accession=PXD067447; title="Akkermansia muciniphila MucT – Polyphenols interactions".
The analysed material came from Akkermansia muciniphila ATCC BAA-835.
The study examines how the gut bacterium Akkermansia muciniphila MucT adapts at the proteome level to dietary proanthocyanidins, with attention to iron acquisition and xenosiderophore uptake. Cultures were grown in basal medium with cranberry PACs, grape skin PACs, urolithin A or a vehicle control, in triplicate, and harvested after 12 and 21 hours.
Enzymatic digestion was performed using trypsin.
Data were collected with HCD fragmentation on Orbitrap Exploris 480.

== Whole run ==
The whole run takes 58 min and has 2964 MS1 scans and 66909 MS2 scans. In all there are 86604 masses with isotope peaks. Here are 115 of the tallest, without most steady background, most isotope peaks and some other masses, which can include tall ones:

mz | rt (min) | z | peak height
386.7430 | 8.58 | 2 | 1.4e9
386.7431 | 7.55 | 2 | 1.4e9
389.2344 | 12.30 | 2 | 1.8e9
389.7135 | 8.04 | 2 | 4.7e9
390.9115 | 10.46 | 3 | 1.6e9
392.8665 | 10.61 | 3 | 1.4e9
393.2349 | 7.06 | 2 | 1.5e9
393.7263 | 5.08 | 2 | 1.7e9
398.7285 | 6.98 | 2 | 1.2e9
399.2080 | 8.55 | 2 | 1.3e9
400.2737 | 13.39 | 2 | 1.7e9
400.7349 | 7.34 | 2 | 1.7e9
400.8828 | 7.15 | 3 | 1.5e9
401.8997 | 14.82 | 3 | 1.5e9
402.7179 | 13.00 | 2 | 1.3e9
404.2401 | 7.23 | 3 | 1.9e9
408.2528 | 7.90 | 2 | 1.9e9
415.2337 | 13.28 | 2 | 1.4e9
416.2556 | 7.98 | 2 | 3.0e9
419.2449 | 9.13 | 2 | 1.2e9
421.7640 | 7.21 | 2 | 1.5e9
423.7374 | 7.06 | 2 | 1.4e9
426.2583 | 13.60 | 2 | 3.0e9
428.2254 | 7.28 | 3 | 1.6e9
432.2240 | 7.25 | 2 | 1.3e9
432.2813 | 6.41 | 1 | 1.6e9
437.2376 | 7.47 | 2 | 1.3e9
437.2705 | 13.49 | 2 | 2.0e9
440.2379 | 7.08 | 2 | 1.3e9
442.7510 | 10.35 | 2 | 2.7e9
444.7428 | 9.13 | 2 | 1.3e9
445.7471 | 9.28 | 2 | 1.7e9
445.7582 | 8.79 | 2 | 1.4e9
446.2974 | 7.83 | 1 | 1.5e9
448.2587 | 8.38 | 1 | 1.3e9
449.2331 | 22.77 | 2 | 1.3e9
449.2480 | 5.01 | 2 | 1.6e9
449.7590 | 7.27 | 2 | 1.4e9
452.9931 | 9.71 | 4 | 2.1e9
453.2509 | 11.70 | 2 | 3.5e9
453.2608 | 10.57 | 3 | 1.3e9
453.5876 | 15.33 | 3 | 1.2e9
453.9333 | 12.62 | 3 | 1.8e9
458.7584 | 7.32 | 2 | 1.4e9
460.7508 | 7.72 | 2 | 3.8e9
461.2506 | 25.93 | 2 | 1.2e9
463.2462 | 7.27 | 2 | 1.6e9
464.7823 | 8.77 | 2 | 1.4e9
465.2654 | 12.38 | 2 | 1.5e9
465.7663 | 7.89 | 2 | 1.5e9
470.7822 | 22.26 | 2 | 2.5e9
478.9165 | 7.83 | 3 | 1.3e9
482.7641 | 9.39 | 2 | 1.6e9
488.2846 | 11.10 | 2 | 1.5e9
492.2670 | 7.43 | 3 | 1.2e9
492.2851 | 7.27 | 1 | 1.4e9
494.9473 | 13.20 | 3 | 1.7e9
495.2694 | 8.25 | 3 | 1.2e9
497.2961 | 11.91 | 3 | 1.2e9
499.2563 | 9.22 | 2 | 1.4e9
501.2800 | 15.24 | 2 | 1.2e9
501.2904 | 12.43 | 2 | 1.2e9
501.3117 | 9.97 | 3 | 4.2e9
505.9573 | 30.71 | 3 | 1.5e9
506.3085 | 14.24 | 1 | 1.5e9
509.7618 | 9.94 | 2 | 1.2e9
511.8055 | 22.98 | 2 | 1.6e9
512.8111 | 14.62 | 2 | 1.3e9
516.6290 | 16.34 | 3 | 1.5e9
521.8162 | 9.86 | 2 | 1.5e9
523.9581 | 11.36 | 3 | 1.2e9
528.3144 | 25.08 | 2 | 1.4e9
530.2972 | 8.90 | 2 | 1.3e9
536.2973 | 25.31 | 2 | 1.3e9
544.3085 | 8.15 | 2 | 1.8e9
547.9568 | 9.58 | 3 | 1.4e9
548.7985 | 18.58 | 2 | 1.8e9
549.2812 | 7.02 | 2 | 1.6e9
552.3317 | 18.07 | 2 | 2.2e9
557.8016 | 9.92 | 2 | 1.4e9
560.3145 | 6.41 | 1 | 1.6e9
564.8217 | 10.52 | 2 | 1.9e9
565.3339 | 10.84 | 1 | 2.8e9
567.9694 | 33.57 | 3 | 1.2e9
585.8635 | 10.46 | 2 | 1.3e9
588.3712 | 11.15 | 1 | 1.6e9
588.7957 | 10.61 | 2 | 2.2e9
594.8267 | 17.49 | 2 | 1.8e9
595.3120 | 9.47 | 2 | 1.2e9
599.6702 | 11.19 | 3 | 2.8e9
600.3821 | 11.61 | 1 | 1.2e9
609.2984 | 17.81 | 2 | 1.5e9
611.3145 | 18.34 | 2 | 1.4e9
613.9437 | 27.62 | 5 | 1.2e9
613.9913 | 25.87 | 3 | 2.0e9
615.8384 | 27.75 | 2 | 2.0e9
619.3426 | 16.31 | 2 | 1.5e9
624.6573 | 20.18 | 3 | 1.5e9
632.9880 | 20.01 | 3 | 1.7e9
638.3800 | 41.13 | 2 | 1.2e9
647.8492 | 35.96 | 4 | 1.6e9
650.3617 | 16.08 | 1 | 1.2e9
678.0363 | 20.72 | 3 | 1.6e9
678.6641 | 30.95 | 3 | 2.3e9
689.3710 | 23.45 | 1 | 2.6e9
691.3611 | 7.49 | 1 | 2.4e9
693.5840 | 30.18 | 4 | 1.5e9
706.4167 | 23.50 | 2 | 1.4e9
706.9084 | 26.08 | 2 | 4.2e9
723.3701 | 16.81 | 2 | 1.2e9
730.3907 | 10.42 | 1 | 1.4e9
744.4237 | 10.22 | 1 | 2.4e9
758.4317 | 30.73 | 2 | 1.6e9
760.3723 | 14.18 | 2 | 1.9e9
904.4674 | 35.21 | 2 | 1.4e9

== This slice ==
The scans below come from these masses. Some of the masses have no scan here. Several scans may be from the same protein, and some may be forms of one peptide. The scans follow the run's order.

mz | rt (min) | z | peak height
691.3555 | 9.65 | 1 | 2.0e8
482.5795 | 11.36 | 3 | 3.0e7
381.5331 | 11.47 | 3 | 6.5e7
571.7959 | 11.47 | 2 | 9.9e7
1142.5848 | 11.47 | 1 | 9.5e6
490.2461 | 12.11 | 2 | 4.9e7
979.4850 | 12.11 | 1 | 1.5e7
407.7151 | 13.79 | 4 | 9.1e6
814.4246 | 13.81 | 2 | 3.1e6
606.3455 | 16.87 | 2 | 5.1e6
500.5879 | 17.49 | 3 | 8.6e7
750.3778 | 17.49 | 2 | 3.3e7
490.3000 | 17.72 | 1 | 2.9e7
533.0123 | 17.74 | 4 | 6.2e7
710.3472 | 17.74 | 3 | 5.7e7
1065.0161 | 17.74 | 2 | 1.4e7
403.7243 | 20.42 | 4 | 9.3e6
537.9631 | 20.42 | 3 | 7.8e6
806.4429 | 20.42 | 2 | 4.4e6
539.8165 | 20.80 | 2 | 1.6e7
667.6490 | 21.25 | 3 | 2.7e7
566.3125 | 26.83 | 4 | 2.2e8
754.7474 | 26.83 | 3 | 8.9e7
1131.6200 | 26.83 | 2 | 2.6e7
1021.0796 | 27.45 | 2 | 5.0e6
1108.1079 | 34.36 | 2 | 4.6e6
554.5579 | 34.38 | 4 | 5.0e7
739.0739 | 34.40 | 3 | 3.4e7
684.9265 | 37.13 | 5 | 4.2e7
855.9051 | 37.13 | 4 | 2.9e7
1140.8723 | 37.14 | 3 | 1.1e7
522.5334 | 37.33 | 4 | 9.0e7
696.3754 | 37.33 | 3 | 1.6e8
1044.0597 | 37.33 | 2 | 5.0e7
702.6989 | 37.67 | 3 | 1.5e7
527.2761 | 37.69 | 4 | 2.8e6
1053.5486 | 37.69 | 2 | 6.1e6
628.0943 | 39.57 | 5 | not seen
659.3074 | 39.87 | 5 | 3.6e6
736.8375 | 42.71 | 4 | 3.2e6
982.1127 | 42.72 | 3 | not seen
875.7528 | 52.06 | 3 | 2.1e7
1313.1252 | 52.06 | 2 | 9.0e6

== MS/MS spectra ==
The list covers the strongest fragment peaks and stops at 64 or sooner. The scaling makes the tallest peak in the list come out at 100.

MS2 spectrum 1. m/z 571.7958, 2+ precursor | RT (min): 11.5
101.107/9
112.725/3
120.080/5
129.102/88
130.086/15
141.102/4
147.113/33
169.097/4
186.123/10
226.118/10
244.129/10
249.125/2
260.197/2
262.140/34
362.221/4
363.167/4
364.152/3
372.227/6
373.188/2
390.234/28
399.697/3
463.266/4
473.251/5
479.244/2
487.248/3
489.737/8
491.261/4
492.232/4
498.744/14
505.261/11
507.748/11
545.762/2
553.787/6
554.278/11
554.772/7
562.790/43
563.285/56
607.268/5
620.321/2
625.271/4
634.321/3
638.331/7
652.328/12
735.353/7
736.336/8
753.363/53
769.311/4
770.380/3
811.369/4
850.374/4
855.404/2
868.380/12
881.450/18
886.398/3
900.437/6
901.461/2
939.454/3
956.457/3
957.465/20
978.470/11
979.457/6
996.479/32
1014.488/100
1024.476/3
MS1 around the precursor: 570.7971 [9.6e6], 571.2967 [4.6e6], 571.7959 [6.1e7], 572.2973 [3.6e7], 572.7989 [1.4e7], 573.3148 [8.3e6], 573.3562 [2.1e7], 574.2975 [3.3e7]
Top hit: KGGFTFDKDK
Match confidence: near certain
From: Carboxyl-terminal protease (Amuc_1631, B2UM07)
Peak annotations: y9 (1014.488), y1-H2O (129.102), parent-NH3++ (563.285), b7 (753.363), parent-H2O++ (562.790), y2 (262.140), y1 (147.113), b9 (996.479), y3 (390.234), y8 (957.465), b8 (881.450), y1-NH3 (130.086), b9++ (498.744), y5 (652.328), y9++ (507.748), y4 (505.261), b9-H2O (978.470), y2-H2O (244.129), b2 (186.123), b3-NH3 (226.118), a1 (101.107), b7-NH3 (736.336), b9-H2O++ (489.737), b6 (638.331), b9-NH3 (979.457), y3-H2O (372.227), y7 (900.437), imm. F (120.080), b5-H2O (473.251), int GGFT (363.167), a5 (463.266), b2-NH3 (169.097), b5 (491.261), int TFD (364.152), y4-H2O (487.248), y5-H2O (634.321), y8-H2O (939.454), b4-NH3 (373.188), b6-H2O (620.321), int FT (249.125)

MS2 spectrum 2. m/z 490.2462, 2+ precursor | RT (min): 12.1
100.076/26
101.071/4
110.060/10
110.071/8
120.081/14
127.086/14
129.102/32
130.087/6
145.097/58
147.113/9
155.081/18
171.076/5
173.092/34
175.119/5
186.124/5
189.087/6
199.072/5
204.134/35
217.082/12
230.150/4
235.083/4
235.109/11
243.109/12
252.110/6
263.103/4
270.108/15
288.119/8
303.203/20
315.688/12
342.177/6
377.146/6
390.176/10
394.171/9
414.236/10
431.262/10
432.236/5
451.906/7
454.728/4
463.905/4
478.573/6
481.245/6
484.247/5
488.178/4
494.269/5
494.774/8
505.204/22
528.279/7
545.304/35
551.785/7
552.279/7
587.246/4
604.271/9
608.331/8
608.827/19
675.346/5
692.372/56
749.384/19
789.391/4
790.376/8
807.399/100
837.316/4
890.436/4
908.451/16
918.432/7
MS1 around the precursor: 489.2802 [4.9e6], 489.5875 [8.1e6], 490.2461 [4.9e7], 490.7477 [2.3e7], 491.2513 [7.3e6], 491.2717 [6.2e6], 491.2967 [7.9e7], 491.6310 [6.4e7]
Top hit: ATDFNQVGK
Match confidence: near certain
From: Carboxyl-terminal protease (Amuc_1631, B2UM07)
Peak annotations: y7 (807.399), a2 (145.097), y6 (692.372), y2 (204.134), y5 (545.304), b2 (173.092), y1-H2O (129.102), int DFNQ (505.204), y3 (303.203), b2-H2O (155.081), y8 (908.451), b3-H2O (270.108), imm. F (120.081), int TD (217.082), int NQ (243.109), int DF-CO (235.109), y4 (431.262), int FNQ (390.176), y4-NH3 (414.236), y1 (147.113), y7-NH3 (790.376), b3 (288.119), y5-NH3 (528.279), y1-NH3 (130.087), int DFN (377.146), parent-H2O++ (481.245), int NQV (342.177), int TD-CO (189.087), y2-H2O (186.124), int TD-H2O (199.072), y6-NH3 (675.346), int DF (263.103), y8-H2O (890.436), imm. Q (101.071), y7-H2O (789.391), y8++ (454.728)

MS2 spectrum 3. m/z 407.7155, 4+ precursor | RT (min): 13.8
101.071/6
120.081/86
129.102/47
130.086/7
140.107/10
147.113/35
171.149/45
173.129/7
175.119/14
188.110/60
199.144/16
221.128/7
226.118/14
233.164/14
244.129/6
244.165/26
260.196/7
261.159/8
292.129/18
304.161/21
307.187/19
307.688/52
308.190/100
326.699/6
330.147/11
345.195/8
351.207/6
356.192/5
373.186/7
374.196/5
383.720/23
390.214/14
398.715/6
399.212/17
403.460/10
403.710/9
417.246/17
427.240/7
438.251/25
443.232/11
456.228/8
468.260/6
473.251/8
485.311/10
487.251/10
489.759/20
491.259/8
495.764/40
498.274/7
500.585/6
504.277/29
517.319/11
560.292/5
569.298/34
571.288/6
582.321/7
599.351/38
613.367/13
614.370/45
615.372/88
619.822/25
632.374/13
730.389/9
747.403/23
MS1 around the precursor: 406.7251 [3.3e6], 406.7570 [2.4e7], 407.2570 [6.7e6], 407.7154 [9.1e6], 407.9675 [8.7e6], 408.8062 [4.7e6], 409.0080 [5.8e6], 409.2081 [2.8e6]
Compared with scan 1, this peptide measures about 485.26 Da heavier. Shared peaks include scan 1's b5. Moved by the same mass: that scan's y1 to 632.374 (y5 here), y2 to 747.403 (y6 here).
Top hit: KGGFTFDKDKSIER
Match confidence: near certain
From: Carboxyl-terminal protease (Amuc_1631, B2UM07)
Peak annotations: imm. F (120.081), y5-H2O++ (307.688), y5-H2O (614.370), y8++ (495.764), y9++ (569.298), y4 (504.277), y10++ (619.822), y7++ (438.251), y6 (747.403), y2 (304.161), y3 (417.246), b4 (390.214), y1 (175.119), b3-NH3 (226.118), y5 (632.374), parent-NH3++++ (403.460), y4-NH3 (487.251), parent-NH3++++ isotope (403.710), b5-H2O (473.251), b5 (491.259), b4-NH3 (373.186), y13+++ (500.585), y4-NH3++ (244.129), y9-H2O++ (560.292)

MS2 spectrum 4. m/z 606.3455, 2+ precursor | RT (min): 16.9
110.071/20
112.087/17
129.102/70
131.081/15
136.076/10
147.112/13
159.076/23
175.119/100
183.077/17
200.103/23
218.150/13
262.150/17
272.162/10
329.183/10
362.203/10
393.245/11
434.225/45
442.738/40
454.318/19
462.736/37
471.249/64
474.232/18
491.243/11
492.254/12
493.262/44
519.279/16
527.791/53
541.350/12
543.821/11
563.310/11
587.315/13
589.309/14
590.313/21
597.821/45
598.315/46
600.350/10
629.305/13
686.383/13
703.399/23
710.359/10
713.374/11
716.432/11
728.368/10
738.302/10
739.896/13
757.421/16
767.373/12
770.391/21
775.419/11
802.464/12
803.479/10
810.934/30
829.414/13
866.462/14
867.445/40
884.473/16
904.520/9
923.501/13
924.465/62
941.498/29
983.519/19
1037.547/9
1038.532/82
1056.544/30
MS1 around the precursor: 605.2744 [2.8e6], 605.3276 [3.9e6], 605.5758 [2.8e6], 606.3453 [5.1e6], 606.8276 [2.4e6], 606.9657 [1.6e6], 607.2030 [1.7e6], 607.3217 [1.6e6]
Top hit: unknown
A peptide near this m/z would explain some peaks: RVVVSKDETVIVEGSAK, 3+, precursor 606.01. Ions: y1 (147.112), y2 (218.150), y4 (362.203), y5 (491.243), b5 (541.350), y6 (590.313), y7 (703.399), y8 (802.464)

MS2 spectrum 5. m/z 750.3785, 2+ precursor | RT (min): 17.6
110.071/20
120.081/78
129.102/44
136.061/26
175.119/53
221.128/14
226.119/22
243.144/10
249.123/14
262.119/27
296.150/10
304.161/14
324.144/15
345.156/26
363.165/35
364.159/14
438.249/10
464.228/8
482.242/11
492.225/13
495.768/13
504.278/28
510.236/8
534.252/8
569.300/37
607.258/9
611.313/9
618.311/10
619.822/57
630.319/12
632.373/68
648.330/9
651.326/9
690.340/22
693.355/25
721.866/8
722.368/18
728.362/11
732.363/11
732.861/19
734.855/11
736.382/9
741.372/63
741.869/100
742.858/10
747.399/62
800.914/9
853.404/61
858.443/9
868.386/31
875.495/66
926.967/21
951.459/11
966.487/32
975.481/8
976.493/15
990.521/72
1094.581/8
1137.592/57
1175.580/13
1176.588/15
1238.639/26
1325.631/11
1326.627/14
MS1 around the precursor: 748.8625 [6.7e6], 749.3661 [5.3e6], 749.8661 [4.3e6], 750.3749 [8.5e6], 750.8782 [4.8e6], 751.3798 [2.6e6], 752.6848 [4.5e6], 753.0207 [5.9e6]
Compared with scan 3, this peptide measures about 128.09 Da lighter. Shared peaks include scan 3's y2, y4, y5, y6, y7++, y8++, y9++ and y10++. Shifted by that mass: that scan's b4 to 262.119 (b3 here), b5 to 363.165 (b4 here).
Top hit: GGFTFDKDKSIER
Match confidence: near certain
From: Carboxyl-terminal protease (Amuc_1631, B2UM07)
Peak annotations: parent-NH3++ (741.869), imm. F (120.081), y8 (990.521), y5 (632.373), y7 (875.495), parent-H2O++ (741.372), y6 (747.399), y10++ (619.822), y9 (1137.592), y1 (175.119), y9++ (569.300), b4 (363.165), b8 (868.386), y4 (504.278), b3 (262.119), y10 (1238.639), b4-H2O (345.156), y11++ (693.355), int FT (249.123), y2 (304.161), int FT-CO (221.128), b5-H2O (492.225), y8++ (495.768), b12 (1325.631), a5 (482.242), y7++ (438.249), y10-NH3++ (611.313), y12++ (721.866), b5 (510.236)
Looks chimeric with: EYNKIYGVTEER, 2+, precursor 750.87. Ions: y4 (534.252), y6 (690.340), y7 (853.404), y8 (966.487), y9 (1094.581), b11 (1326.627)

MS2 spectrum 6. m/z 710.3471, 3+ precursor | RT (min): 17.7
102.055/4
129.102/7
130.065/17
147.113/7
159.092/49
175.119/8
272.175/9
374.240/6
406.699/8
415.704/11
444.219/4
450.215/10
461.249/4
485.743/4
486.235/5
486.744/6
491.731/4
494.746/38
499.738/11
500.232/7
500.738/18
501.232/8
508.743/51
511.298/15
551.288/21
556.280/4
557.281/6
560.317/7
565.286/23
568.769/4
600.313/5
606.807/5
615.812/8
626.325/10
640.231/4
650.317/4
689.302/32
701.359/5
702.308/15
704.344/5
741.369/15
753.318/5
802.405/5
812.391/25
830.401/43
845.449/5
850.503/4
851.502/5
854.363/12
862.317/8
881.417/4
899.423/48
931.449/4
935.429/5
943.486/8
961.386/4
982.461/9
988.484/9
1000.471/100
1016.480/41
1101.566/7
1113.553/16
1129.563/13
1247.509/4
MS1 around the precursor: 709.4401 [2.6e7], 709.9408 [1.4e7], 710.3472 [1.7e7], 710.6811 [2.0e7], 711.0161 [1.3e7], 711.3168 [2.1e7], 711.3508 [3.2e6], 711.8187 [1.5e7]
Top hit: KRGEETEWITSADDHNIK
Match confidence: near certain
From: YbjN domain-containing protein (Amuc_1940, B2UNN7)
Peak annotations: y9 (1000.471), b8++ (508.743), imm. W (159.092), y8 (899.423), b7 (830.401), b8 (1016.480), y7 (812.391), b9++ (565.286), y9++ (500.738), y10 (1113.553), y4 (511.298), b9 (1129.563), b8-H2O++ (499.738), b7++ (415.704), y8++ (450.215), y5 (626.325), y9-H2O (982.461), a8 (988.484), y7++ (406.699), b10++ (615.812), y1 (147.113), a9 (1101.566), b8-NH3++ (500.232), y1-H2O (129.102), y10++ (557.281), y3 (374.240), b5 (600.313), b6 (701.359), parent-H2O+++ (704.344), a7 (802.405), b10-H2O++ (606.807), b16++ (935.429), y11++ (650.317), y9-H2O++ (491.731), imm. E (102.055), y8-H2O (881.417), b9-H2O++ (556.280)

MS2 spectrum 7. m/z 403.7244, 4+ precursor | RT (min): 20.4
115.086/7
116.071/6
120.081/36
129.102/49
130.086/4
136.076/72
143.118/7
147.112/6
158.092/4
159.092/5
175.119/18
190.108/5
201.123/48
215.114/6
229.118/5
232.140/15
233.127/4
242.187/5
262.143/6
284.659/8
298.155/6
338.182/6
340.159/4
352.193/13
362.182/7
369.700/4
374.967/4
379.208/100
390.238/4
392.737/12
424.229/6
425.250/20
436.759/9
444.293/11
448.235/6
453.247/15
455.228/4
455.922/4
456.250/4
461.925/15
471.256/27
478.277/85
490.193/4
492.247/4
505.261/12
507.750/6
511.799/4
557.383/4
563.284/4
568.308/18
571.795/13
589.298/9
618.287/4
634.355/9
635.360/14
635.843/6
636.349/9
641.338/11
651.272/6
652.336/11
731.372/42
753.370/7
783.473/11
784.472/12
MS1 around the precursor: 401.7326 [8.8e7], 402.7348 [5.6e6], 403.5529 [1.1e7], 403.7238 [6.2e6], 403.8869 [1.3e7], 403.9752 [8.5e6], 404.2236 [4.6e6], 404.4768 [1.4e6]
Compared with scan 1, the neutral mass is about 469.29 Da heavier. The peaks in common include scan 1's y1, y2, y3, y4, y5 and y9++.
Top hit: DLLKKGGFTFDKDK
Match confidence: near certain
From: Carboxyl-terminal protease (Amuc_1631, B2UM07)
Peak annotations: y1-H2O (129.102), a2 (201.123), imm. F (120.081), y12+++ (461.925), y10++ (571.795), y4 (505.261), y5 (652.336), y11++ isotope (636.349), y6 (753.370), y11+++ (424.229), y1 (147.112), y11++ (635.843), y2 (262.143), y9++ (507.750), b2 (229.118), y1-NH3 (130.086), y3 (390.238), int TFDK (492.247), y13++++ (374.967), y10-NH3++ (563.284)
Looks chimeric with: LKGGDPYVFGR, 3+, precursor 403.55. Ions: y1 (175.119), y2 (232.140), b2 (242.187), y3 (379.208), b5 (471.256), y4 (478.277), b6 (568.308), y5 (641.338), b7 (731.372)

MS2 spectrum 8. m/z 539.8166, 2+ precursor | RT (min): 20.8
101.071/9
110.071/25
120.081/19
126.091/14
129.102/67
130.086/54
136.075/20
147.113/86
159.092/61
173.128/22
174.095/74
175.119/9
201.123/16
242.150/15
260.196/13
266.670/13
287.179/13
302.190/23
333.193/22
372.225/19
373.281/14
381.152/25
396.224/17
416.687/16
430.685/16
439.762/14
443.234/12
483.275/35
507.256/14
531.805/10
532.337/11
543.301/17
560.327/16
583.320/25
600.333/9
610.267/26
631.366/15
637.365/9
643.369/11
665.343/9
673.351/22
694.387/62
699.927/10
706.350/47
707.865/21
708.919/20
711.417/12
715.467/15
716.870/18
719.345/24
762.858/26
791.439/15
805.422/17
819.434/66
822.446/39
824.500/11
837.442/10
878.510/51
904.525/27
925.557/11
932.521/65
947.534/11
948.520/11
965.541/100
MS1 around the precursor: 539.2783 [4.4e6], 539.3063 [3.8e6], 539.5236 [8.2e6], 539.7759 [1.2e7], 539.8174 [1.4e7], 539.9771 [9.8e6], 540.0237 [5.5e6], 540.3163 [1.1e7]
Top hit: ISYARDLLK
Match confidence: near certain
From: Carboxyl-terminal protease (Amuc_1631, B2UM07)
Peak annotations: y8 (965.541), y1 (147.113), y1-H2O (129.102), b7 (819.434), b8 (932.521), y1-NH3 (130.086), y7 (878.510), b6 (706.350), y8++ (483.275), a8 (904.525), a2 (173.128), imm. Y (136.075), b2 (201.123), a7 (791.439), y3 (373.281), y7++ (439.762), y2 (260.196), y8-NH3 (948.520), y8-H2O (947.534)
Looks chimeric with: KRFGAASGGIREDSICSSWK, 4+, precursor 539.52. Ions: y2 (333.193), y4 (507.256), b5 (560.327), y5 (610.267), b6 (631.366)

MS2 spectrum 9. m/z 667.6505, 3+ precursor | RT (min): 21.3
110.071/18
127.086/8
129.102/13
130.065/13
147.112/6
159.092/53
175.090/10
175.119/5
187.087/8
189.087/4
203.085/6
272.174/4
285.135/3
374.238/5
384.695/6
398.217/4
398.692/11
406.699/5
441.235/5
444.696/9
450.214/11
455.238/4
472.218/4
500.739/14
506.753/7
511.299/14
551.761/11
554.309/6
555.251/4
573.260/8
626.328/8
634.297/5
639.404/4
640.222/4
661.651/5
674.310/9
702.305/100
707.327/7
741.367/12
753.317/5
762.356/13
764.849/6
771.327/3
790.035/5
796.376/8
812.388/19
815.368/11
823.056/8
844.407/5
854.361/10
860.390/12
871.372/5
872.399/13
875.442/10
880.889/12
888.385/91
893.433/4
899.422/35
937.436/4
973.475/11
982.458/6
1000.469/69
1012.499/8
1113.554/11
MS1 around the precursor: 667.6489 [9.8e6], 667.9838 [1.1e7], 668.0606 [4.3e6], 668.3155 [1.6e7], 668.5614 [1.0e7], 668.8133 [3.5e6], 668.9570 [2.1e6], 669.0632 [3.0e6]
Against scan 6, this peptide measures about 128.09 Da lighter. The peaks in common include that scan's y5, y7, y7++, y8, y8++, y9, y9++ and y10. Moved by the same mass, divided by the ion's charge: scan 6's b5 to 472.218 (b4 here), b6 to 573.260 (b5 here), b7 to 702.305 (b6 here), b8 to 888.385 (b7 here), b8++ to 444.696 (b7++ here).
Top hit: RGEETEWITSADDHNIK
Match confidence: near certain
From: YbjN domain-containing protein (Amuc_1940, B2UNN7)
Peak annotations: b6 (702.305), b7 (888.385), y9 (1000.469), imm. W (159.092), y8 (899.422), y7 (812.388), imm. H (110.071), y4 (511.299), y9++ (500.739), y1-H2O (129.102), a7 (860.390), y8++ (450.214), y10 (1113.554), b9++ (551.761), b7++ (444.696), a6 (674.310), y5 (626.328), b5 (573.260), y9-H2O (982.458), y1 (147.112), y3 (374.238), b15++ (871.372), parent-H2O+++ (661.651), y7++ (406.699), b4 (472.218), int TS (189.087), b5-H2O (555.251)

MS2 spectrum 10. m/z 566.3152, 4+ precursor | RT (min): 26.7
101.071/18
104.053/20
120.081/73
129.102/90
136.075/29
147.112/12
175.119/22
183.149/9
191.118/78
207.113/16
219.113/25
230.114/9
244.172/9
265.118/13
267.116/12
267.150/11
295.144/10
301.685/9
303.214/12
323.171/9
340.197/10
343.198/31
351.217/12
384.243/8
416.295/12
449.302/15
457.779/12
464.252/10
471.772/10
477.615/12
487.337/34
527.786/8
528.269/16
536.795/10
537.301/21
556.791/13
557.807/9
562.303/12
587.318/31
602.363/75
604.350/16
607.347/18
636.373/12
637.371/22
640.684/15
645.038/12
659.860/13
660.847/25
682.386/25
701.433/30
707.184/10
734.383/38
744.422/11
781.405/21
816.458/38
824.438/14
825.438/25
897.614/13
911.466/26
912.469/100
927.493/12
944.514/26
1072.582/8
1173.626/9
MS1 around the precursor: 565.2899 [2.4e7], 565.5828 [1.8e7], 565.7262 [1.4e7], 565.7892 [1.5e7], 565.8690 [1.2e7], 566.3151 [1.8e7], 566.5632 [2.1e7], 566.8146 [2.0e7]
Top hit: KVDPNKIFFTQQDVDALKR
Match confidence: very likely
From: Carboxyl-terminal protease (Amuc_1631, B2UM07)
Peak annotations: y5 (602.363), imm. F (120.081), y7 (816.458), y12++ (734.383), y4 (487.337), y10++ (587.318), b3 (343.198), y6 (701.433), y8 (944.514), b6 (682.386), y11++ (660.847), y1 (175.119), b13++ (781.405), imm. Q (101.071), y16+++ (640.684), b11++ (659.860), y2 (303.214), y6++ (351.217), y3 (416.295), y8-NH3 (927.493), int FF-CO (267.150), int PNK (340.197), y9++ (536.795), b8++ (471.772), int FF (295.144), y8-NH3++ (464.252), y10 (1173.626), y5++ (301.685), y4++ (244.172), int TQ (230.114), y9 (1072.582), y9-H2O++ (527.786)
Looks chimeric with: AFSGMVGYAVK, 2+, precursor 565.29. Ions: y1 (147.112), b2 (219.113), y5 (537.301), y6 (636.373), y8 (824.438), y9 (911.466)

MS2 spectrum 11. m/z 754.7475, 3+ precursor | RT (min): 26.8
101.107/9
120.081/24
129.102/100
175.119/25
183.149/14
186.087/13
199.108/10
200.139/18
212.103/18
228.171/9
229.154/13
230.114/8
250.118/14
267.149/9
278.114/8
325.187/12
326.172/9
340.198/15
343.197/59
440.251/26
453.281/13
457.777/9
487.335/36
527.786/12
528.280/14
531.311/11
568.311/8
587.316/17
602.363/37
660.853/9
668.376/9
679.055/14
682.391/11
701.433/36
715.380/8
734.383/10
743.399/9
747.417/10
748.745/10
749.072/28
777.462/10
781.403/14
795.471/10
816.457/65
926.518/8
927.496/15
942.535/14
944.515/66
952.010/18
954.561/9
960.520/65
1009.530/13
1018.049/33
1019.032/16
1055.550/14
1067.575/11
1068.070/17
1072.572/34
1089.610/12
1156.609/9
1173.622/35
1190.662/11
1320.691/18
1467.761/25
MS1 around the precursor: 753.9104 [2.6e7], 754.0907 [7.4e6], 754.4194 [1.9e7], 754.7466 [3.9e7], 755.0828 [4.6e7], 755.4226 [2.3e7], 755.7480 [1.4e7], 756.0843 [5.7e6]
The same neutral mass as scan 10, at another charge and at about the same time. Shared peaks include that scan's y6, y7, y8, y9, y10, y10++, y11++ and y12++.
Top hit: KVDPNKIFFTQQDVDALKR
Match confidence: near certain
From: Carboxyl-terminal protease (Amuc_1631, B2UM07)
Peak annotations: y8 (944.515), y7 (816.457), y16++ (960.520), b3 (343.197), y5 (602.363), y6 (701.433), y4 (487.335), y10 (1173.622), y9 (1072.572), parent-NH3+++ (749.072), b4 (440.251), y12 (1467.761), y1 (175.119), imm. F (120.081), y3-NH3++ (200.139), int PN (212.103), y16-NH3++ (952.010), y11 (1320.691), y10++ (587.316), y18++ isotope (1068.070), y8-NH3 (927.496), int PNK (340.198), b13++ (781.403), y9-NH3 (1055.550), b8 (942.535), y9-NH3++ (528.280), int PNKI (453.281), y17-NH3++ (1009.530), y9-H2O++ (527.786), b3-H2O (325.187), b9 (1089.610), y18++ (1067.575), b10 (1190.662), b6 (682.391), b7 (795.471), y12++ (734.383), parent-H2O+++ (748.745), b7-H2O (777.462), int PNKIFF (747.417), b2 (228.171), y11++ (660.853), b3-NH3 (326.172), a1 (101.107), b12-NH3++ (715.380), int TQ (230.114)

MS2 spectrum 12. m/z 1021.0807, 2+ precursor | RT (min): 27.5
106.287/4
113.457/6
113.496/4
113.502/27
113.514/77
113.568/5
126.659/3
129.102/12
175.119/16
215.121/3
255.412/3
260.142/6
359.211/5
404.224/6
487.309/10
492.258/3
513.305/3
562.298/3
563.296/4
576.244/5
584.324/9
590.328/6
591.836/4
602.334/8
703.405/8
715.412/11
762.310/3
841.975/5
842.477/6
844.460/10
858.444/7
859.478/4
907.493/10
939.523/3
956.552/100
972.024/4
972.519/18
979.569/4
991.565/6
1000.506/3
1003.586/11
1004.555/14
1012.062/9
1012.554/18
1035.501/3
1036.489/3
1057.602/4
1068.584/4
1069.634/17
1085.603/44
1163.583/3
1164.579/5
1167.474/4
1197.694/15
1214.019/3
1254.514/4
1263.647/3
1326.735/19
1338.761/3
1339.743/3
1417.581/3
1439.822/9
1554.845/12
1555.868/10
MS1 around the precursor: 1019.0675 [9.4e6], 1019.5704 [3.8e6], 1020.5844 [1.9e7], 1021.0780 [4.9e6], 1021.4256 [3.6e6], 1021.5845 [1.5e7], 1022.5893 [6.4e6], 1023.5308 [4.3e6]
Top hit: KVMKDIEQIPGVLSVTQR
Match confidence: near certain
From: Acriflavin resistance protein (Amuc_1059, B2UR00)
Peak annotations: y9 (956.552), b9 (1085.603), y12 (1326.735), parent-NH3++ (1012.554), b8 (972.519), y10 (1069.634), y1 (175.119), y11 (1197.694), y14 (1554.845), b6 (715.412), b7 (844.460), b4 (487.309), y16++ (907.493), y13 (1439.822), b5-H2O (584.324), parent-H2O++ (1012.062), y6 (703.405), b5 (602.334), y8-NH3 (842.477), int MK (260.142), y5 (590.328), y3 (404.224), y15++ (841.975), b3 (359.211), b9-NH3 (1068.584), b10++ (591.836), a9 (1057.602), y9-NH3 (939.523)

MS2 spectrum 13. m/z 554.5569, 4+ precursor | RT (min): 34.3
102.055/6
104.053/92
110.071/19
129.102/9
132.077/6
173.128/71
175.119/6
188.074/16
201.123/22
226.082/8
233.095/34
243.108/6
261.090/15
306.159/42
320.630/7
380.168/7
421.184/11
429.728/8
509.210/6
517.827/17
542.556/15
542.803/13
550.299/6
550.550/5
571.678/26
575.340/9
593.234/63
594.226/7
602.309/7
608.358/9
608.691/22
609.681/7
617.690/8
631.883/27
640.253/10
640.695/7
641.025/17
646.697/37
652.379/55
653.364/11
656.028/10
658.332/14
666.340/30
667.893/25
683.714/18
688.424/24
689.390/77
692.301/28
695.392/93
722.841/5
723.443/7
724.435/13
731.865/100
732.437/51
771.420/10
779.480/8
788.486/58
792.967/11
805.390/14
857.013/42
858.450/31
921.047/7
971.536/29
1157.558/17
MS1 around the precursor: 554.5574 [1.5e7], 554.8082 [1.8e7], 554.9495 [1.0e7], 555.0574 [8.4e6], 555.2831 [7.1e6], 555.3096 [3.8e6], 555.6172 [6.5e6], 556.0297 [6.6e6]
Top hit: MENQHLSLLDRVYTVLRK
Match confidence: near certain
From: YbjN domain-containing protein (Amuc_1940, B2UNN7)
Peak annotations: y17+++ (695.392), imm. M (104.053), y13++ (788.486), y16+++ (652.379), y14++ (857.013), a2 (233.095), y10++ (631.883), y14+++ (571.678), y11++ (688.424), imm. H (110.071), y8++ (517.827), b2 (261.090), b5 (640.253), y9++ (575.340), y1-H2O (129.102), y6 (779.480), y15++ (921.047), int NQH (380.168), b5++ (320.630), int ENQH (509.210), parent-NH3++++ (550.299), imm. E (102.055), parent-NH3++++ isotope (550.550)
Looks chimeric with: SLMQRLELVGDDMR, 3+, precursor 554.95. Ions: y1 (175.119), b2 (201.123), y2 (306.159), y3 (421.184), y5 (593.234), y6 (692.301), y7 (805.390), b7 (858.450), b8 (971.536)

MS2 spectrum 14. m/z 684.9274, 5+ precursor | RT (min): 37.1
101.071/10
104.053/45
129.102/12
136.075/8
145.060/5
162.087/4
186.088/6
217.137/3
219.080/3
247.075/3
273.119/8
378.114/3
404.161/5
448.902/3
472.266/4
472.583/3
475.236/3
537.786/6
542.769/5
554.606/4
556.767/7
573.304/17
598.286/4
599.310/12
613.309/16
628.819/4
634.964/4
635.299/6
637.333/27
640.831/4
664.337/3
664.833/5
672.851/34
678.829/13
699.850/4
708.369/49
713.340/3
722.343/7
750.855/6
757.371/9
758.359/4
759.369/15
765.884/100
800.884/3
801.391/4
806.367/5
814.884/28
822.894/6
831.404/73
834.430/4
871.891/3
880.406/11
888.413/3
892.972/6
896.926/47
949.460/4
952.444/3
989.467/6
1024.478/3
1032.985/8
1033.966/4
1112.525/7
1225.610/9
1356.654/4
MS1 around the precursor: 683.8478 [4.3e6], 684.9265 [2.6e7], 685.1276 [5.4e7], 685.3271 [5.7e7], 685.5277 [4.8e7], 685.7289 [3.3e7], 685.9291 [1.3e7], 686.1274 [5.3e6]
Top hit: KYGKELDDYLMSGQMMDAAQAMHALYRQR
Match confidence: near certain
From: Carboxyl-terminal protease (Amuc_1631, B2UM07)
Peak annotations: y13++ (765.884), y14++ (831.404), y12++ (708.369), y15++ (896.926), imm. M (104.053), y11++ (672.851), b14++ (814.884), y10++ (637.333), y9++ (573.304), b10++ (613.309), b11++ (678.829), b15++ (880.406), imm. Q (101.071), y13-NH3++ (757.371), b10 (1225.610), int SGQ (273.119), imm. Y (136.075), y18++ (1032.985), b9 (1112.525), b9++ (556.767), b12++ (722.343), int GQ (186.088), y8++ (537.786), y17++ (989.467), y14-NH3++ (822.894), b13++ (750.855), b14-NH3++ (806.367), int MSGQ (404.161), int SG (145.060), y11-NH3++ isotope (664.833), y10-NH3++ (628.819), y12-NH3++ (699.850), b7 (834.430), b8 (949.460), y14+++ (554.606), b11 (1356.654), y15+++ (598.286), y7++ (472.266), y15-NH3++ (888.413), int MS (219.080), y16-NH3++ (952.444), int MMD (378.114), b12-H2O++ (713.340), y11-NH3++ (664.337), int MD (247.075), y12+++ (472.583), b8++ (475.236), y11+++ (448.902), b15-NH3++ (871.891)

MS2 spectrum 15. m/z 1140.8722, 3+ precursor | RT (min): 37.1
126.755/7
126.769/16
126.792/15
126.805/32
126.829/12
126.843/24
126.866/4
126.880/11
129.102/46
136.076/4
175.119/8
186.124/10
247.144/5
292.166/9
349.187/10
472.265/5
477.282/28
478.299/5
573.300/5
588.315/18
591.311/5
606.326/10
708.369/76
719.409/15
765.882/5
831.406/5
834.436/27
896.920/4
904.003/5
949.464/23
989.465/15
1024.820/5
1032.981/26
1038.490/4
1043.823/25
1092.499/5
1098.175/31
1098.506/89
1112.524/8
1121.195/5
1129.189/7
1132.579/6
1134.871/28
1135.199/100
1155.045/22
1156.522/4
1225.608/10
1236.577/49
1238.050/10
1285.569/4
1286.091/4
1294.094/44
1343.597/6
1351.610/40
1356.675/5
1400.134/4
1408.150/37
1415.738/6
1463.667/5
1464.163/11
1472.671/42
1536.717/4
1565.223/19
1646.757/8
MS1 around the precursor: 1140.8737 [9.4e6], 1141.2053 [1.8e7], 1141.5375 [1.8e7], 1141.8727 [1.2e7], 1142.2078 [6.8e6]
Same neutral mass as scan 14, at another charge and at about the same time. The peaks in common include that scan's y7++, y9++, y12++, y13++, y14++, y15++, y17++ and y18++.
Top hit: KYGKELDDYLMSGQMMDAAQAMHALYRQR
Match confidence: near certain
From: Carboxyl-terminal protease (Amuc_1631, B2UM07)
Peak annotations: parent-NH3+++ (1135.199), y19++ (1098.506), y12++ (708.369), y21++ (1236.577), y22++ (1294.094), y25++ (1472.671), y23++ (1351.610), y24++ (1408.150), y28+++ (1098.175), parent-H2O+++ (1134.871), b4 (477.282), b7 (834.436), y18++ (1032.981), y27+++ (1043.823), b8 (949.464), y20++ (1155.045), y27++ (1565.223), b5-H2O (588.315), b6 (719.409), y17++ (989.465), y25-NH3++ (1464.163), b5 (606.326), b3 (349.187), int GK (186.124), b10 (1225.608), b2 (292.166), y1 (175.119), b9 (1112.524), y28++ (1646.757), y12 (1415.738), b24++ (1343.597), y13++ (765.882), y7++ (472.265), y25-H2O++ (1463.667), y14++ (831.406), y9++ (573.300), b25++ (1400.134), y15++ (896.920), y22-NH3++ (1285.569), y26++ (1536.717), imm. Y (136.076)

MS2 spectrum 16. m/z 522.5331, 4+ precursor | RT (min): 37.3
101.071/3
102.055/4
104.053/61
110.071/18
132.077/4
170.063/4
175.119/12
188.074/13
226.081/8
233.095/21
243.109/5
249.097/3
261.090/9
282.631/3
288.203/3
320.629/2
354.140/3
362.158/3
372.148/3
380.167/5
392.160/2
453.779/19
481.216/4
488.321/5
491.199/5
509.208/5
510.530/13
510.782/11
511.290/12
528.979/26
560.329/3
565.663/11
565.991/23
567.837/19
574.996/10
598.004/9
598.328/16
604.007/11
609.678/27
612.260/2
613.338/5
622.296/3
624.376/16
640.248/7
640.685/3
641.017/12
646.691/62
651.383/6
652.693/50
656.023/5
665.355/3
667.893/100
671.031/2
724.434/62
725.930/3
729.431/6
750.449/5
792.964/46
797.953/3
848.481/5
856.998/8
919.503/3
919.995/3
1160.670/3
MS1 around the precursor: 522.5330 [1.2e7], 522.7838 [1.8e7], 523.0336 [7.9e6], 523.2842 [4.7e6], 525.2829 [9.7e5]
Relative to scan 13, this peptide measures about 128.10 Da lighter. The peaks in common include that scan's b2, b5 and b5++. Moved by the same mass, divided by the ion's charge: that scan's y6 to 651.383 (y5 here), y8++ to 453.779 (y7++ here), y9++ to 511.290 (y8++ here), y10++ to 567.837 (y9++ here), y11++ to 624.376 (y10++ here).
Top hit: MENQHLSLLDRVYTVLR
Match confidence: near certain
From: YbjN domain-containing protein (Amuc_1940, B2UNN7)
Peak annotations: y11++ (667.893), y12++ (724.434), imm. M (104.053), y16+++ (652.693), y13++ (792.964), y15+++ (609.678), y13+++ (528.979), a2 (233.095), y9++ (567.837), y7++ (453.779), imm. H (110.071), y10++ (624.376), y1 (175.119), y8++ (511.290), b2 (261.090), y14++ (856.998), b5 (640.248), y5 (651.383), int NQH (380.167), int ENQH (509.208), int NQ (243.109), y4 (488.321), y14-NH3++ (848.481), y6 (750.449), imm. E (102.055), imm. Q (101.071), y2 (288.203), b5++ (320.629), a5 (612.260)

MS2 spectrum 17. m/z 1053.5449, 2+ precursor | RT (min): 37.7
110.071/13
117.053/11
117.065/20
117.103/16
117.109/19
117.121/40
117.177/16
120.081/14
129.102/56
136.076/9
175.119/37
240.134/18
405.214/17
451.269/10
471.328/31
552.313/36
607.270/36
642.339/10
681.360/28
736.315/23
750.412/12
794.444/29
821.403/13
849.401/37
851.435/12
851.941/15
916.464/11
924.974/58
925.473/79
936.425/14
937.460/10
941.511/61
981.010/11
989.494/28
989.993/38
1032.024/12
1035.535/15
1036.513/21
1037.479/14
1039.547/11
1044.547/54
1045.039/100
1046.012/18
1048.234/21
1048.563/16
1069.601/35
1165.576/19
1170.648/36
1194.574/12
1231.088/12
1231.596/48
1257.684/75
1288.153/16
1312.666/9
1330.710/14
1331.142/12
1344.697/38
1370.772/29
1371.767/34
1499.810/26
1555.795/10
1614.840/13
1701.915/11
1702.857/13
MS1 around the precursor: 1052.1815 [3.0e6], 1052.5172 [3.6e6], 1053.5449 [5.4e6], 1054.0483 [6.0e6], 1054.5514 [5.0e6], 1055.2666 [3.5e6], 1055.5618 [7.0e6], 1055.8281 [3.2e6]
Top hit: KEFSDELSTKFLETYLR
Match confidence: near certain
From: Carboxyl-terminal protease (Amuc_1631, B2UM07)
Peak annotations: parent-NH3++ (1045.039), y15++ isotope (925.473), y10 (1257.684), y7 (941.511), y15++ (924.974), parent-H2O++ (1044.547), y16++ isotope (989.993), y1 (175.119), b7 (849.401), y4 (552.313), y9 (1170.648), b5 (607.270), y8 (1069.601), y11 isotope (1371.767), y6 (794.444), y11 (1370.772), y16++ (989.494), y5 (681.360), y12 (1499.810), b6 (736.315), b10 (1165.576), b2-H2O (240.134), b3 (405.214), y14++ isotope (851.941), b8 (936.425), b9 (1037.479), imm. F (120.081), y13 (1614.840), a7 (821.403), y14++ (851.435), y12++ (750.412), y15-NH3++ (916.464), y3 (451.269), imm. Y (136.076)

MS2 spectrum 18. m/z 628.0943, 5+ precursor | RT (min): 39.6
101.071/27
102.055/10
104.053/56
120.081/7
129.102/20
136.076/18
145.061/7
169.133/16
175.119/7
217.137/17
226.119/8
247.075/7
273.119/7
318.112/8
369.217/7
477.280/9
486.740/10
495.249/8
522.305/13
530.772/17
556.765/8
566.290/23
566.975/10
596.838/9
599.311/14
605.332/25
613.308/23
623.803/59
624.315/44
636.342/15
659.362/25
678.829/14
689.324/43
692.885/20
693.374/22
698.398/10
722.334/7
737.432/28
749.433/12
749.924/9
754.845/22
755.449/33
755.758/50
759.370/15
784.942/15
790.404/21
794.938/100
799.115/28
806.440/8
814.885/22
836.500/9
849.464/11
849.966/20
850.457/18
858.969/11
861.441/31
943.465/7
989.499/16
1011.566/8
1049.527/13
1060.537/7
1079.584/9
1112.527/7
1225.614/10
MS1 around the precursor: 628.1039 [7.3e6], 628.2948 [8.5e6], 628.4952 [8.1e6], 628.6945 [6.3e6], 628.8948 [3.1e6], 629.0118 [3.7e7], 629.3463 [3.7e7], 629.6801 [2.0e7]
Relative to scan 15, the neutral mass is about 284.16 Da lighter. Shared peaks include scan 15's b4, b9, b10 and y1. Moved by the same mass, divided by the ion's charge: scan 15's y12++ to 566.290 (y10++ here), y13++ to 623.803 (y11++ here), y14++ to 689.324 (y12++ here), y15++ to 754.845 (y13++ here).
Top hit: KYGKELDDYLMSGQMMDAAQAMHALYR
Match confidence: near certain
From: Carboxyl-terminal protease (Amuc_1631, B2UM07)
Peak annotations: y11++ (623.803), imm. M (104.053), y12++ (689.324), y7 (861.441), imm. Q (101.071), y5 (659.362), b10++ (613.308), y10++ (566.290), y13++ (754.845), b14++ (814.885), y6 (790.404), imm. Y (136.076), y9++ (530.772), y8 (989.499), b11++ (678.829), y4 (522.305), imm. E (102.055), b10 (1225.614), y8-NH3++ (486.740), b4 (477.280), y8++ (495.249), int MDA (318.112), b9++ (556.765), y9 (1060.537), int SGQ (273.119), y1 (175.119), b9 (1112.527)
Looks chimeric with: APQPDAIINEVIFSSRK, 3+, precursor 629.01. Ions: y6 (737.432), b8 (806.440), y7 (836.500), b10 (1049.527), y9 (1079.584)

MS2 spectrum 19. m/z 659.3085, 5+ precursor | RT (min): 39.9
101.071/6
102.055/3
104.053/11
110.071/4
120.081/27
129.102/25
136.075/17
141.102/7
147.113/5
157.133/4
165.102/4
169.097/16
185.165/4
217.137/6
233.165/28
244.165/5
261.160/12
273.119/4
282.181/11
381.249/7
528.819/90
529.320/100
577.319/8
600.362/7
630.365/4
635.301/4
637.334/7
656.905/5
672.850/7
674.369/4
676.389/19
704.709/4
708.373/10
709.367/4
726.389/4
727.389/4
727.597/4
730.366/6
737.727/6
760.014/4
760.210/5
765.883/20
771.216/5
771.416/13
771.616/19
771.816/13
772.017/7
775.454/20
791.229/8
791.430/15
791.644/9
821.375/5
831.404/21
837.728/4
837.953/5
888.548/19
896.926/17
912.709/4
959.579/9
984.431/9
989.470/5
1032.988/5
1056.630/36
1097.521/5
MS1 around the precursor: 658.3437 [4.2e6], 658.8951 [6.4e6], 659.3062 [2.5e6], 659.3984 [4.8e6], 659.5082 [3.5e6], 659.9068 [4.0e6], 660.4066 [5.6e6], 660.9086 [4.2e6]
Against scan 15, the neutral mass is about 128.09 Da lighter. Shared peaks include scan 15's y12++, y13++, y14++, y15++, y17++ and y18++. Moved by the same mass: scan 15's b8 to 821.375 (b7 here), b9 to 984.431 (b8 here), b10 to 1097.521 (b9 here).
Top hit: YGKELDDYLMSGQMMDAAQAMHALYRQR
Match confidence: very likely
From: Carboxyl-terminal protease (Amuc_1631, B2UM07)
Peak annotations: y14++ (831.404), y13++ (765.883), imm. Y (136.075), y15++ (896.926), imm. M (104.053), y12++ (708.373), b8 (984.431), y11++ (672.850), y10++ (637.334), imm. Q (101.071), b7 (821.375), y18++ (1032.988), b9 (1097.521), y17++ (989.470), imm. H (110.071), imm. E (102.055)
Looks chimeric with: FLPALVVTDTLK, 2+, precursor 658.90. Ions: y1 (147.113), b2 (261.160), y5 (577.319), y6 (676.389), y7 (775.454), y8 (888.548), y9 (959.579), y10 (1056.630)

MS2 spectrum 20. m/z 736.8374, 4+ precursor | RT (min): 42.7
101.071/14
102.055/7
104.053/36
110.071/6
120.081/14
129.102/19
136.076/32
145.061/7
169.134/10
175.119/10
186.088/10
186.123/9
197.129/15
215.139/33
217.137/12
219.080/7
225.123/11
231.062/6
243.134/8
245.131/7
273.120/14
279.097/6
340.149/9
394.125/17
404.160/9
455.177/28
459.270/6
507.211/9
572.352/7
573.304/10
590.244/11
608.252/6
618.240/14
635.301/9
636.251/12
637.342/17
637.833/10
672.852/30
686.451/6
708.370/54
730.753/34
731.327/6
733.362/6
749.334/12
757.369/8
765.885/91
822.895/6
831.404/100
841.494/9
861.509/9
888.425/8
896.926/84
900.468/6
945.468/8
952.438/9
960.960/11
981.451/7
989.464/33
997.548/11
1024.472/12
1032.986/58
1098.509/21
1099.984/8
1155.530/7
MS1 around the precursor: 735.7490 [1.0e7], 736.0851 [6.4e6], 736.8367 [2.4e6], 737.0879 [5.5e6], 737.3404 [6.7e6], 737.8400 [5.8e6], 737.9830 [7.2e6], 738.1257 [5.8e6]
Against scan 19, this peptide measures about 348.19 Da lighter. Shared peaks include scan 19's y11++, y12++, y13++, y14++, y15++, y17++ and y18++. Shifted by that mass: scan 19's b8 to 636.251 (b5 here), b9 to 749.334 (b6 here).
Top hit: ELDDYLMSGQMMDAAQAMHALYRQR
Match confidence: near certain
From: Carboxyl-terminal protease (Amuc_1631, B2UM07)
Peak annotations: y14++ (831.404), y13++ (765.885), y15++ (896.926), y18++ (1032.986), y12++ (708.370), imm. M (104.053), a2 (215.139), y17++ (989.464), imm. Y (136.076), y11++ (672.852), b4-H2O (455.177), y19++ (1098.509), int DDY (394.125), int SGQ (273.120), b5-H2O (618.240), imm. Q (101.071), y18-NH3++ (1024.472), int LM-CO (217.137), b5 (636.251), b6 (749.334), b2-H2O (225.123), y16++ (960.960), y9++ (573.304), y1 (175.119), int GQ (186.088), int MSGQ (404.160), b3-H2O (340.149), int LDDY (507.211), y16-NH3++ (952.438), b2 (243.134), y13-NH3++ (757.369), a1 (102.055), int MS (219.080), int LM (245.131), int SG (145.061), imm. H (110.071), b6-H2O (731.327), int DD (231.062), y14-NH3++ (822.895), int DY (279.097)

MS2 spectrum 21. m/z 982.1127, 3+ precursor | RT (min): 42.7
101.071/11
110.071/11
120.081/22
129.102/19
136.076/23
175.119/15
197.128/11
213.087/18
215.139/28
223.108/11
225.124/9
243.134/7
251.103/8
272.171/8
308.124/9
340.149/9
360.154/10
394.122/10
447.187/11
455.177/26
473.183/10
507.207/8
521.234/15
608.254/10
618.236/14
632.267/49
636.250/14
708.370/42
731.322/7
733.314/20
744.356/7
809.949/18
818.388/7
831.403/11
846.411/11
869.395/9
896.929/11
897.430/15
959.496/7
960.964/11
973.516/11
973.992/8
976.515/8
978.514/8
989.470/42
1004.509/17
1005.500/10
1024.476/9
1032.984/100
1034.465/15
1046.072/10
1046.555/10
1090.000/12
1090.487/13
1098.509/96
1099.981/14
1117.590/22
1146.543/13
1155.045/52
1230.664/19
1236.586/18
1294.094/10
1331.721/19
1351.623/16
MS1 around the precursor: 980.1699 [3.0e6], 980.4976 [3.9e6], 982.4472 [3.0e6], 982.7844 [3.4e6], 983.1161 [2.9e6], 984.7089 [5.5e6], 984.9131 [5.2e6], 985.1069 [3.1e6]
The same neutral mass as scan 20, in a different charge state and at about the same time. The peaks in common include that scan's y1, y12++, y14++, y15++, y16++, y17++, y18++ and y19++.
Top hit: ELDDYLMSGQMMDAAQAMHALYRQR
Match confidence: near certain
From: Carboxyl-terminal protease (Amuc_1631, B2UM07)
Peak annotations: y18++ (1032.984), y19++ (1098.509), y20++ (1155.045), y17++ (989.470), y12++ (708.370), a2 (215.139), b4-H2O (455.177), imm. Y (136.076), y21++ (1236.586), y23++ (1351.623), y1 (175.119), y15++ isotope (897.430), b5-H2O (618.236), b5 (636.250), y20-NH3++ (1146.543), y19-NH3++ (1090.000), imm. Q (101.071), y16++ (960.964), y14++ (831.403), imm. H (110.071), y15++ (896.929), a5 (608.254), y22++ (1294.094), b4 (473.183), y18-NH3++ (1024.476), b2-H2O (225.124), b3-H2O (340.149), int LDDY (507.207), b2 (243.134), b6-H2O (731.322)

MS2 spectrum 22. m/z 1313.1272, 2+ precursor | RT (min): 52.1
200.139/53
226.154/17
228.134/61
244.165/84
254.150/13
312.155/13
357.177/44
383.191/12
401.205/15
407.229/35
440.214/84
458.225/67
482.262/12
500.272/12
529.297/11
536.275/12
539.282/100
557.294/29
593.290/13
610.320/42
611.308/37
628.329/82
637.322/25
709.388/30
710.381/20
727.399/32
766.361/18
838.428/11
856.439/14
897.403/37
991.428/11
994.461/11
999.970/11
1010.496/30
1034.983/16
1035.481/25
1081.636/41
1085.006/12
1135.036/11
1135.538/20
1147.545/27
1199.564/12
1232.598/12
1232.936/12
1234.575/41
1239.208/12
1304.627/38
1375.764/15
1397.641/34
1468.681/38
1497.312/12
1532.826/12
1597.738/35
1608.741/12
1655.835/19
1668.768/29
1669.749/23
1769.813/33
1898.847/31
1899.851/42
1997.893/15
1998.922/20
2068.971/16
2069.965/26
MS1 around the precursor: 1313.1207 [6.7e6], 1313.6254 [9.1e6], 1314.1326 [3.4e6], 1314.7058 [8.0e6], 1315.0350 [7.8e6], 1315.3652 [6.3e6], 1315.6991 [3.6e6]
Top hit: NIETVAVETAEAYSHIMETEYPK
Match confidence: near certain
From: YbjN domain-containing protein (Amuc_1940, B2UNN7)
Peak annotations: b5-H2O (539.282), b4-H2O (440.214), y2 (244.165), b6 (628.329), b4 (458.225), b2 (228.134), a2 (200.139), b3 (357.177), b6-H2O (610.320), y16 isotope (1899.851), y10 (1234.575), y12 (1468.681), b6-NH3 (611.308), y7 (897.403), y13 (1597.738), y3 (407.229), y11 (1397.641), y15 (1769.813), b7 (727.399), y16 (1898.847), b7-H2O (709.388), y8 (1010.496), b5 (557.294), y14 (1668.768), y9 (1147.545), y18 isotope (2069.965), y18++ isotope (1035.481), y5 (637.322), y20++ isotope (1135.538), b7-NH3 (710.381), y6 (766.361), y2-H2O (226.154), y18 (2068.971), y18++ (1034.983), int ETVA (401.205), b8 (856.439), y4 (536.275), y21++ (1199.564), a5 (529.297), y20++ (1135.036), b8-H2O (838.428)

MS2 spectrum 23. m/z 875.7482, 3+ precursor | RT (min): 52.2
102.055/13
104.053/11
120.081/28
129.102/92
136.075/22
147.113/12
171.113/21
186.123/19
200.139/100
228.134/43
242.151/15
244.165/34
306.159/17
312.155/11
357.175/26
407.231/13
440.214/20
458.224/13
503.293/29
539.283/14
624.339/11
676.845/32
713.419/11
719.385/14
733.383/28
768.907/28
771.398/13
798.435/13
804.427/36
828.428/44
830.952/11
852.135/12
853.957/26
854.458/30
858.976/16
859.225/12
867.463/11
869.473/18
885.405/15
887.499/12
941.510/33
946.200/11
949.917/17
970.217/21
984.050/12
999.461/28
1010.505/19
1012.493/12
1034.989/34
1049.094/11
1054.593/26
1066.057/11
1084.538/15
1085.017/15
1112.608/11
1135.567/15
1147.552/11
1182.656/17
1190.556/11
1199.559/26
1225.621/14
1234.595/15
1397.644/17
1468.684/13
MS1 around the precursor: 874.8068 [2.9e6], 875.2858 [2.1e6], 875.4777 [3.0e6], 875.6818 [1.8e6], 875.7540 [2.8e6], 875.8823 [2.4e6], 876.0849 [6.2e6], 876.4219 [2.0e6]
The same neutral mass as scan 22, at another charge and at about the same time. Recurring here: that scan's y3, y8, y9, y10, y11, y12, y18++ and y21++.
Top hit: NIETVAVETAEAYSHIMETEYPK
Match confidence: near certain
From: YbjN domain-containing protein (Amuc_1940, B2UNN7)
Peak annotations: a2 (200.139), y1-H2O (129.102), b2 (228.134), y18++ (1034.989), y2 (244.165), y17++ (999.461), y21++ (1199.559), b3 (357.175), imm. Y (136.075), b4-H2O (440.214), y8 (1010.505), y11 (1397.644), y16++ (949.917), y10 (1234.595), y15++ (885.405), b5-H2O (539.283), y3 (407.231), y12 (1468.684), imm. E (102.055), b4 (458.224), y1 (147.113), y21-H2O++ (1190.556), y9 (1147.552), imm. M (104.053)

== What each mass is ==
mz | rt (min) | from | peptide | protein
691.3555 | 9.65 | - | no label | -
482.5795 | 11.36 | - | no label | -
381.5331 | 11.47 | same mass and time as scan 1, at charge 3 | KGGFTFDKDK | Carboxyl-terminal protease (B2UM07)
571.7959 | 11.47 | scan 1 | KGGFTFDKDK | Carboxyl-terminal protease (B2UM07)
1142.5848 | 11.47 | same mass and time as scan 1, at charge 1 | KGGFTFDKDK | Carboxyl-terminal protease (B2UM07)
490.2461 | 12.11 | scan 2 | ATDFNQVGK | Carboxyl-terminal protease (B2UM07)
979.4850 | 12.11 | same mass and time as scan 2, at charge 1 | ATDFNQVGK | Carboxyl-terminal protease (B2UM07)
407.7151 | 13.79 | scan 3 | KGGFTFDKDKSIER | Carboxyl-terminal protease (B2UM07)
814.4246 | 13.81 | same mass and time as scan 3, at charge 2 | KGGFTFDKDKSIER | Carboxyl-terminal protease (B2UM07)
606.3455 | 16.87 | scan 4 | no label | -
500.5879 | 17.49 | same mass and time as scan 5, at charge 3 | GGFTFDKDKSIER | Carboxyl-terminal protease (B2UM07)
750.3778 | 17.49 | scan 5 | GGFTFDKDKSIER | Carboxyl-terminal protease (B2UM07)
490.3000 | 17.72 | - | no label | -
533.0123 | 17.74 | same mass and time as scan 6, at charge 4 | KRGEETEWITSADDHNIK | YbjN domain-containing protein (B2UNN7)
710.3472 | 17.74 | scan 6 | KRGEETEWITSADDHNIK | YbjN domain-containing protein (B2UNN7)
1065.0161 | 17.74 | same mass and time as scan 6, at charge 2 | KRGEETEWITSADDHNIK | YbjN domain-containing protein (B2UNN7)
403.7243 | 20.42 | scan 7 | DLLKKGGFTFDKDK | Carboxyl-terminal protease (B2UM07)
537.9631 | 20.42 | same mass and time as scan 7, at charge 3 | DLLKKGGFTFDKDK | Carboxyl-terminal protease (B2UM07)
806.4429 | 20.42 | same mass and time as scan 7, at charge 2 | DLLKKGGFTFDKDK | Carboxyl-terminal protease (B2UM07)
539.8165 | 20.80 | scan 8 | ISYARDLLK | Carboxyl-terminal protease (B2UM07)
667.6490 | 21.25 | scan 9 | RGEETEWITSADDHNIK | YbjN domain-containing protein (B2UNN7)
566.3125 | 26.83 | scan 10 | KVDPNKIFFTQQDVDALKR | Carboxyl-terminal protease (B2UM07)
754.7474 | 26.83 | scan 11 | KVDPNKIFFTQQDVDALKR | Carboxyl-terminal protease (B2UM07)
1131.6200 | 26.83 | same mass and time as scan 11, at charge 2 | KVDPNKIFFTQQDVDALKR | Carboxyl-terminal protease (B2UM07)
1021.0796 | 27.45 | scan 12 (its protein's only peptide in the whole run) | KVMKDIEQIPGVLSVTQR | Acriflavin resistance protein (B2UR00) (rests on one peptide)
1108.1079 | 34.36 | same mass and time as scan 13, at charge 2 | MENQHLSLLDRVYTVLRK | YbjN domain-containing protein (B2UNN7)
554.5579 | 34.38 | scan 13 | MENQHLSLLDRVYTVLRK | YbjN domain-containing protein (B2UNN7)
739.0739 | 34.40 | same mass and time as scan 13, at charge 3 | MENQHLSLLDRVYTVLRK | YbjN domain-containing protein (B2UNN7)
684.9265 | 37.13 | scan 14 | KYGKELDDYLMSGQMMDAAQAMHALYRQR | Carboxyl-terminal protease (B2UM07)
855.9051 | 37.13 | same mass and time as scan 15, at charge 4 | KYGKELDDYLMSGQMMDAAQAMHALYRQR | Carboxyl-terminal protease (B2UM07)
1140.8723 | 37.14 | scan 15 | KYGKELDDYLMSGQMMDAAQAMHALYRQR | Carboxyl-terminal protease (B2UM07)
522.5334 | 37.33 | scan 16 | MENQHLSLLDRVYTVLR | YbjN domain-containing protein (B2UNN7)
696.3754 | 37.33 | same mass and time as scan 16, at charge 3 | MENQHLSLLDRVYTVLR | YbjN domain-containing protein (B2UNN7)
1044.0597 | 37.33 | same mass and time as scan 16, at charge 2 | MENQHLSLLDRVYTVLR | YbjN domain-containing protein (B2UNN7)
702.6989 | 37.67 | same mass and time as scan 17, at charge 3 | KEFSDELSTKFLETYLR | Carboxyl-terminal protease (B2UM07)
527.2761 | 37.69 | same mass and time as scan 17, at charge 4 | KEFSDELSTKFLETYLR | Carboxyl-terminal protease (B2UM07)
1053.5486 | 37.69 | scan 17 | KEFSDELSTKFLETYLR | Carboxyl-terminal protease (B2UM07)
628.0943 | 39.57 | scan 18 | KYGKELDDYLMSGQMMDAAQAMHALYR | Carboxyl-terminal protease (B2UM07)
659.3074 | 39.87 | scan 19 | YGKELDDYLMSGQMMDAAQAMHALYRQR | Carboxyl-terminal protease (B2UM07)
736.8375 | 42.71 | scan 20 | ELDDYLMSGQMMDAAQAMHALYRQR | Carboxyl-terminal protease (B2UM07)
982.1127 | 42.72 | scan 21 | ELDDYLMSGQMMDAAQAMHALYRQR | Carboxyl-terminal protease (B2UM07)
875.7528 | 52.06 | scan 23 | NIETVAVETAEAYSHIMETEYPK | YbjN domain-containing protein (B2UNN7)
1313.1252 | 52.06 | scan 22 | NIETVAVETAEAYSHIMETEYPK | YbjN domain-containing protein (B2UNN7)

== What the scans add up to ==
- Scans 1, 2, 3, 5, 7, 8, 10, 11, 14, 15, 17, 18, 19, 20 and 21: 12 peptides of Carboxyl-terminal protease (Amuc_1631, B2UM07). These scans cover residues 38-46, 60-124 and 129-151 of its 748 residues.
- Scans 6, 9, 13, 16, 22 and 23: 5 peptides of YbjN domain-containing protein (Amuc_1940, B2UNN7). These scans cover residues 1-35 and 129-151 of its 151 residues.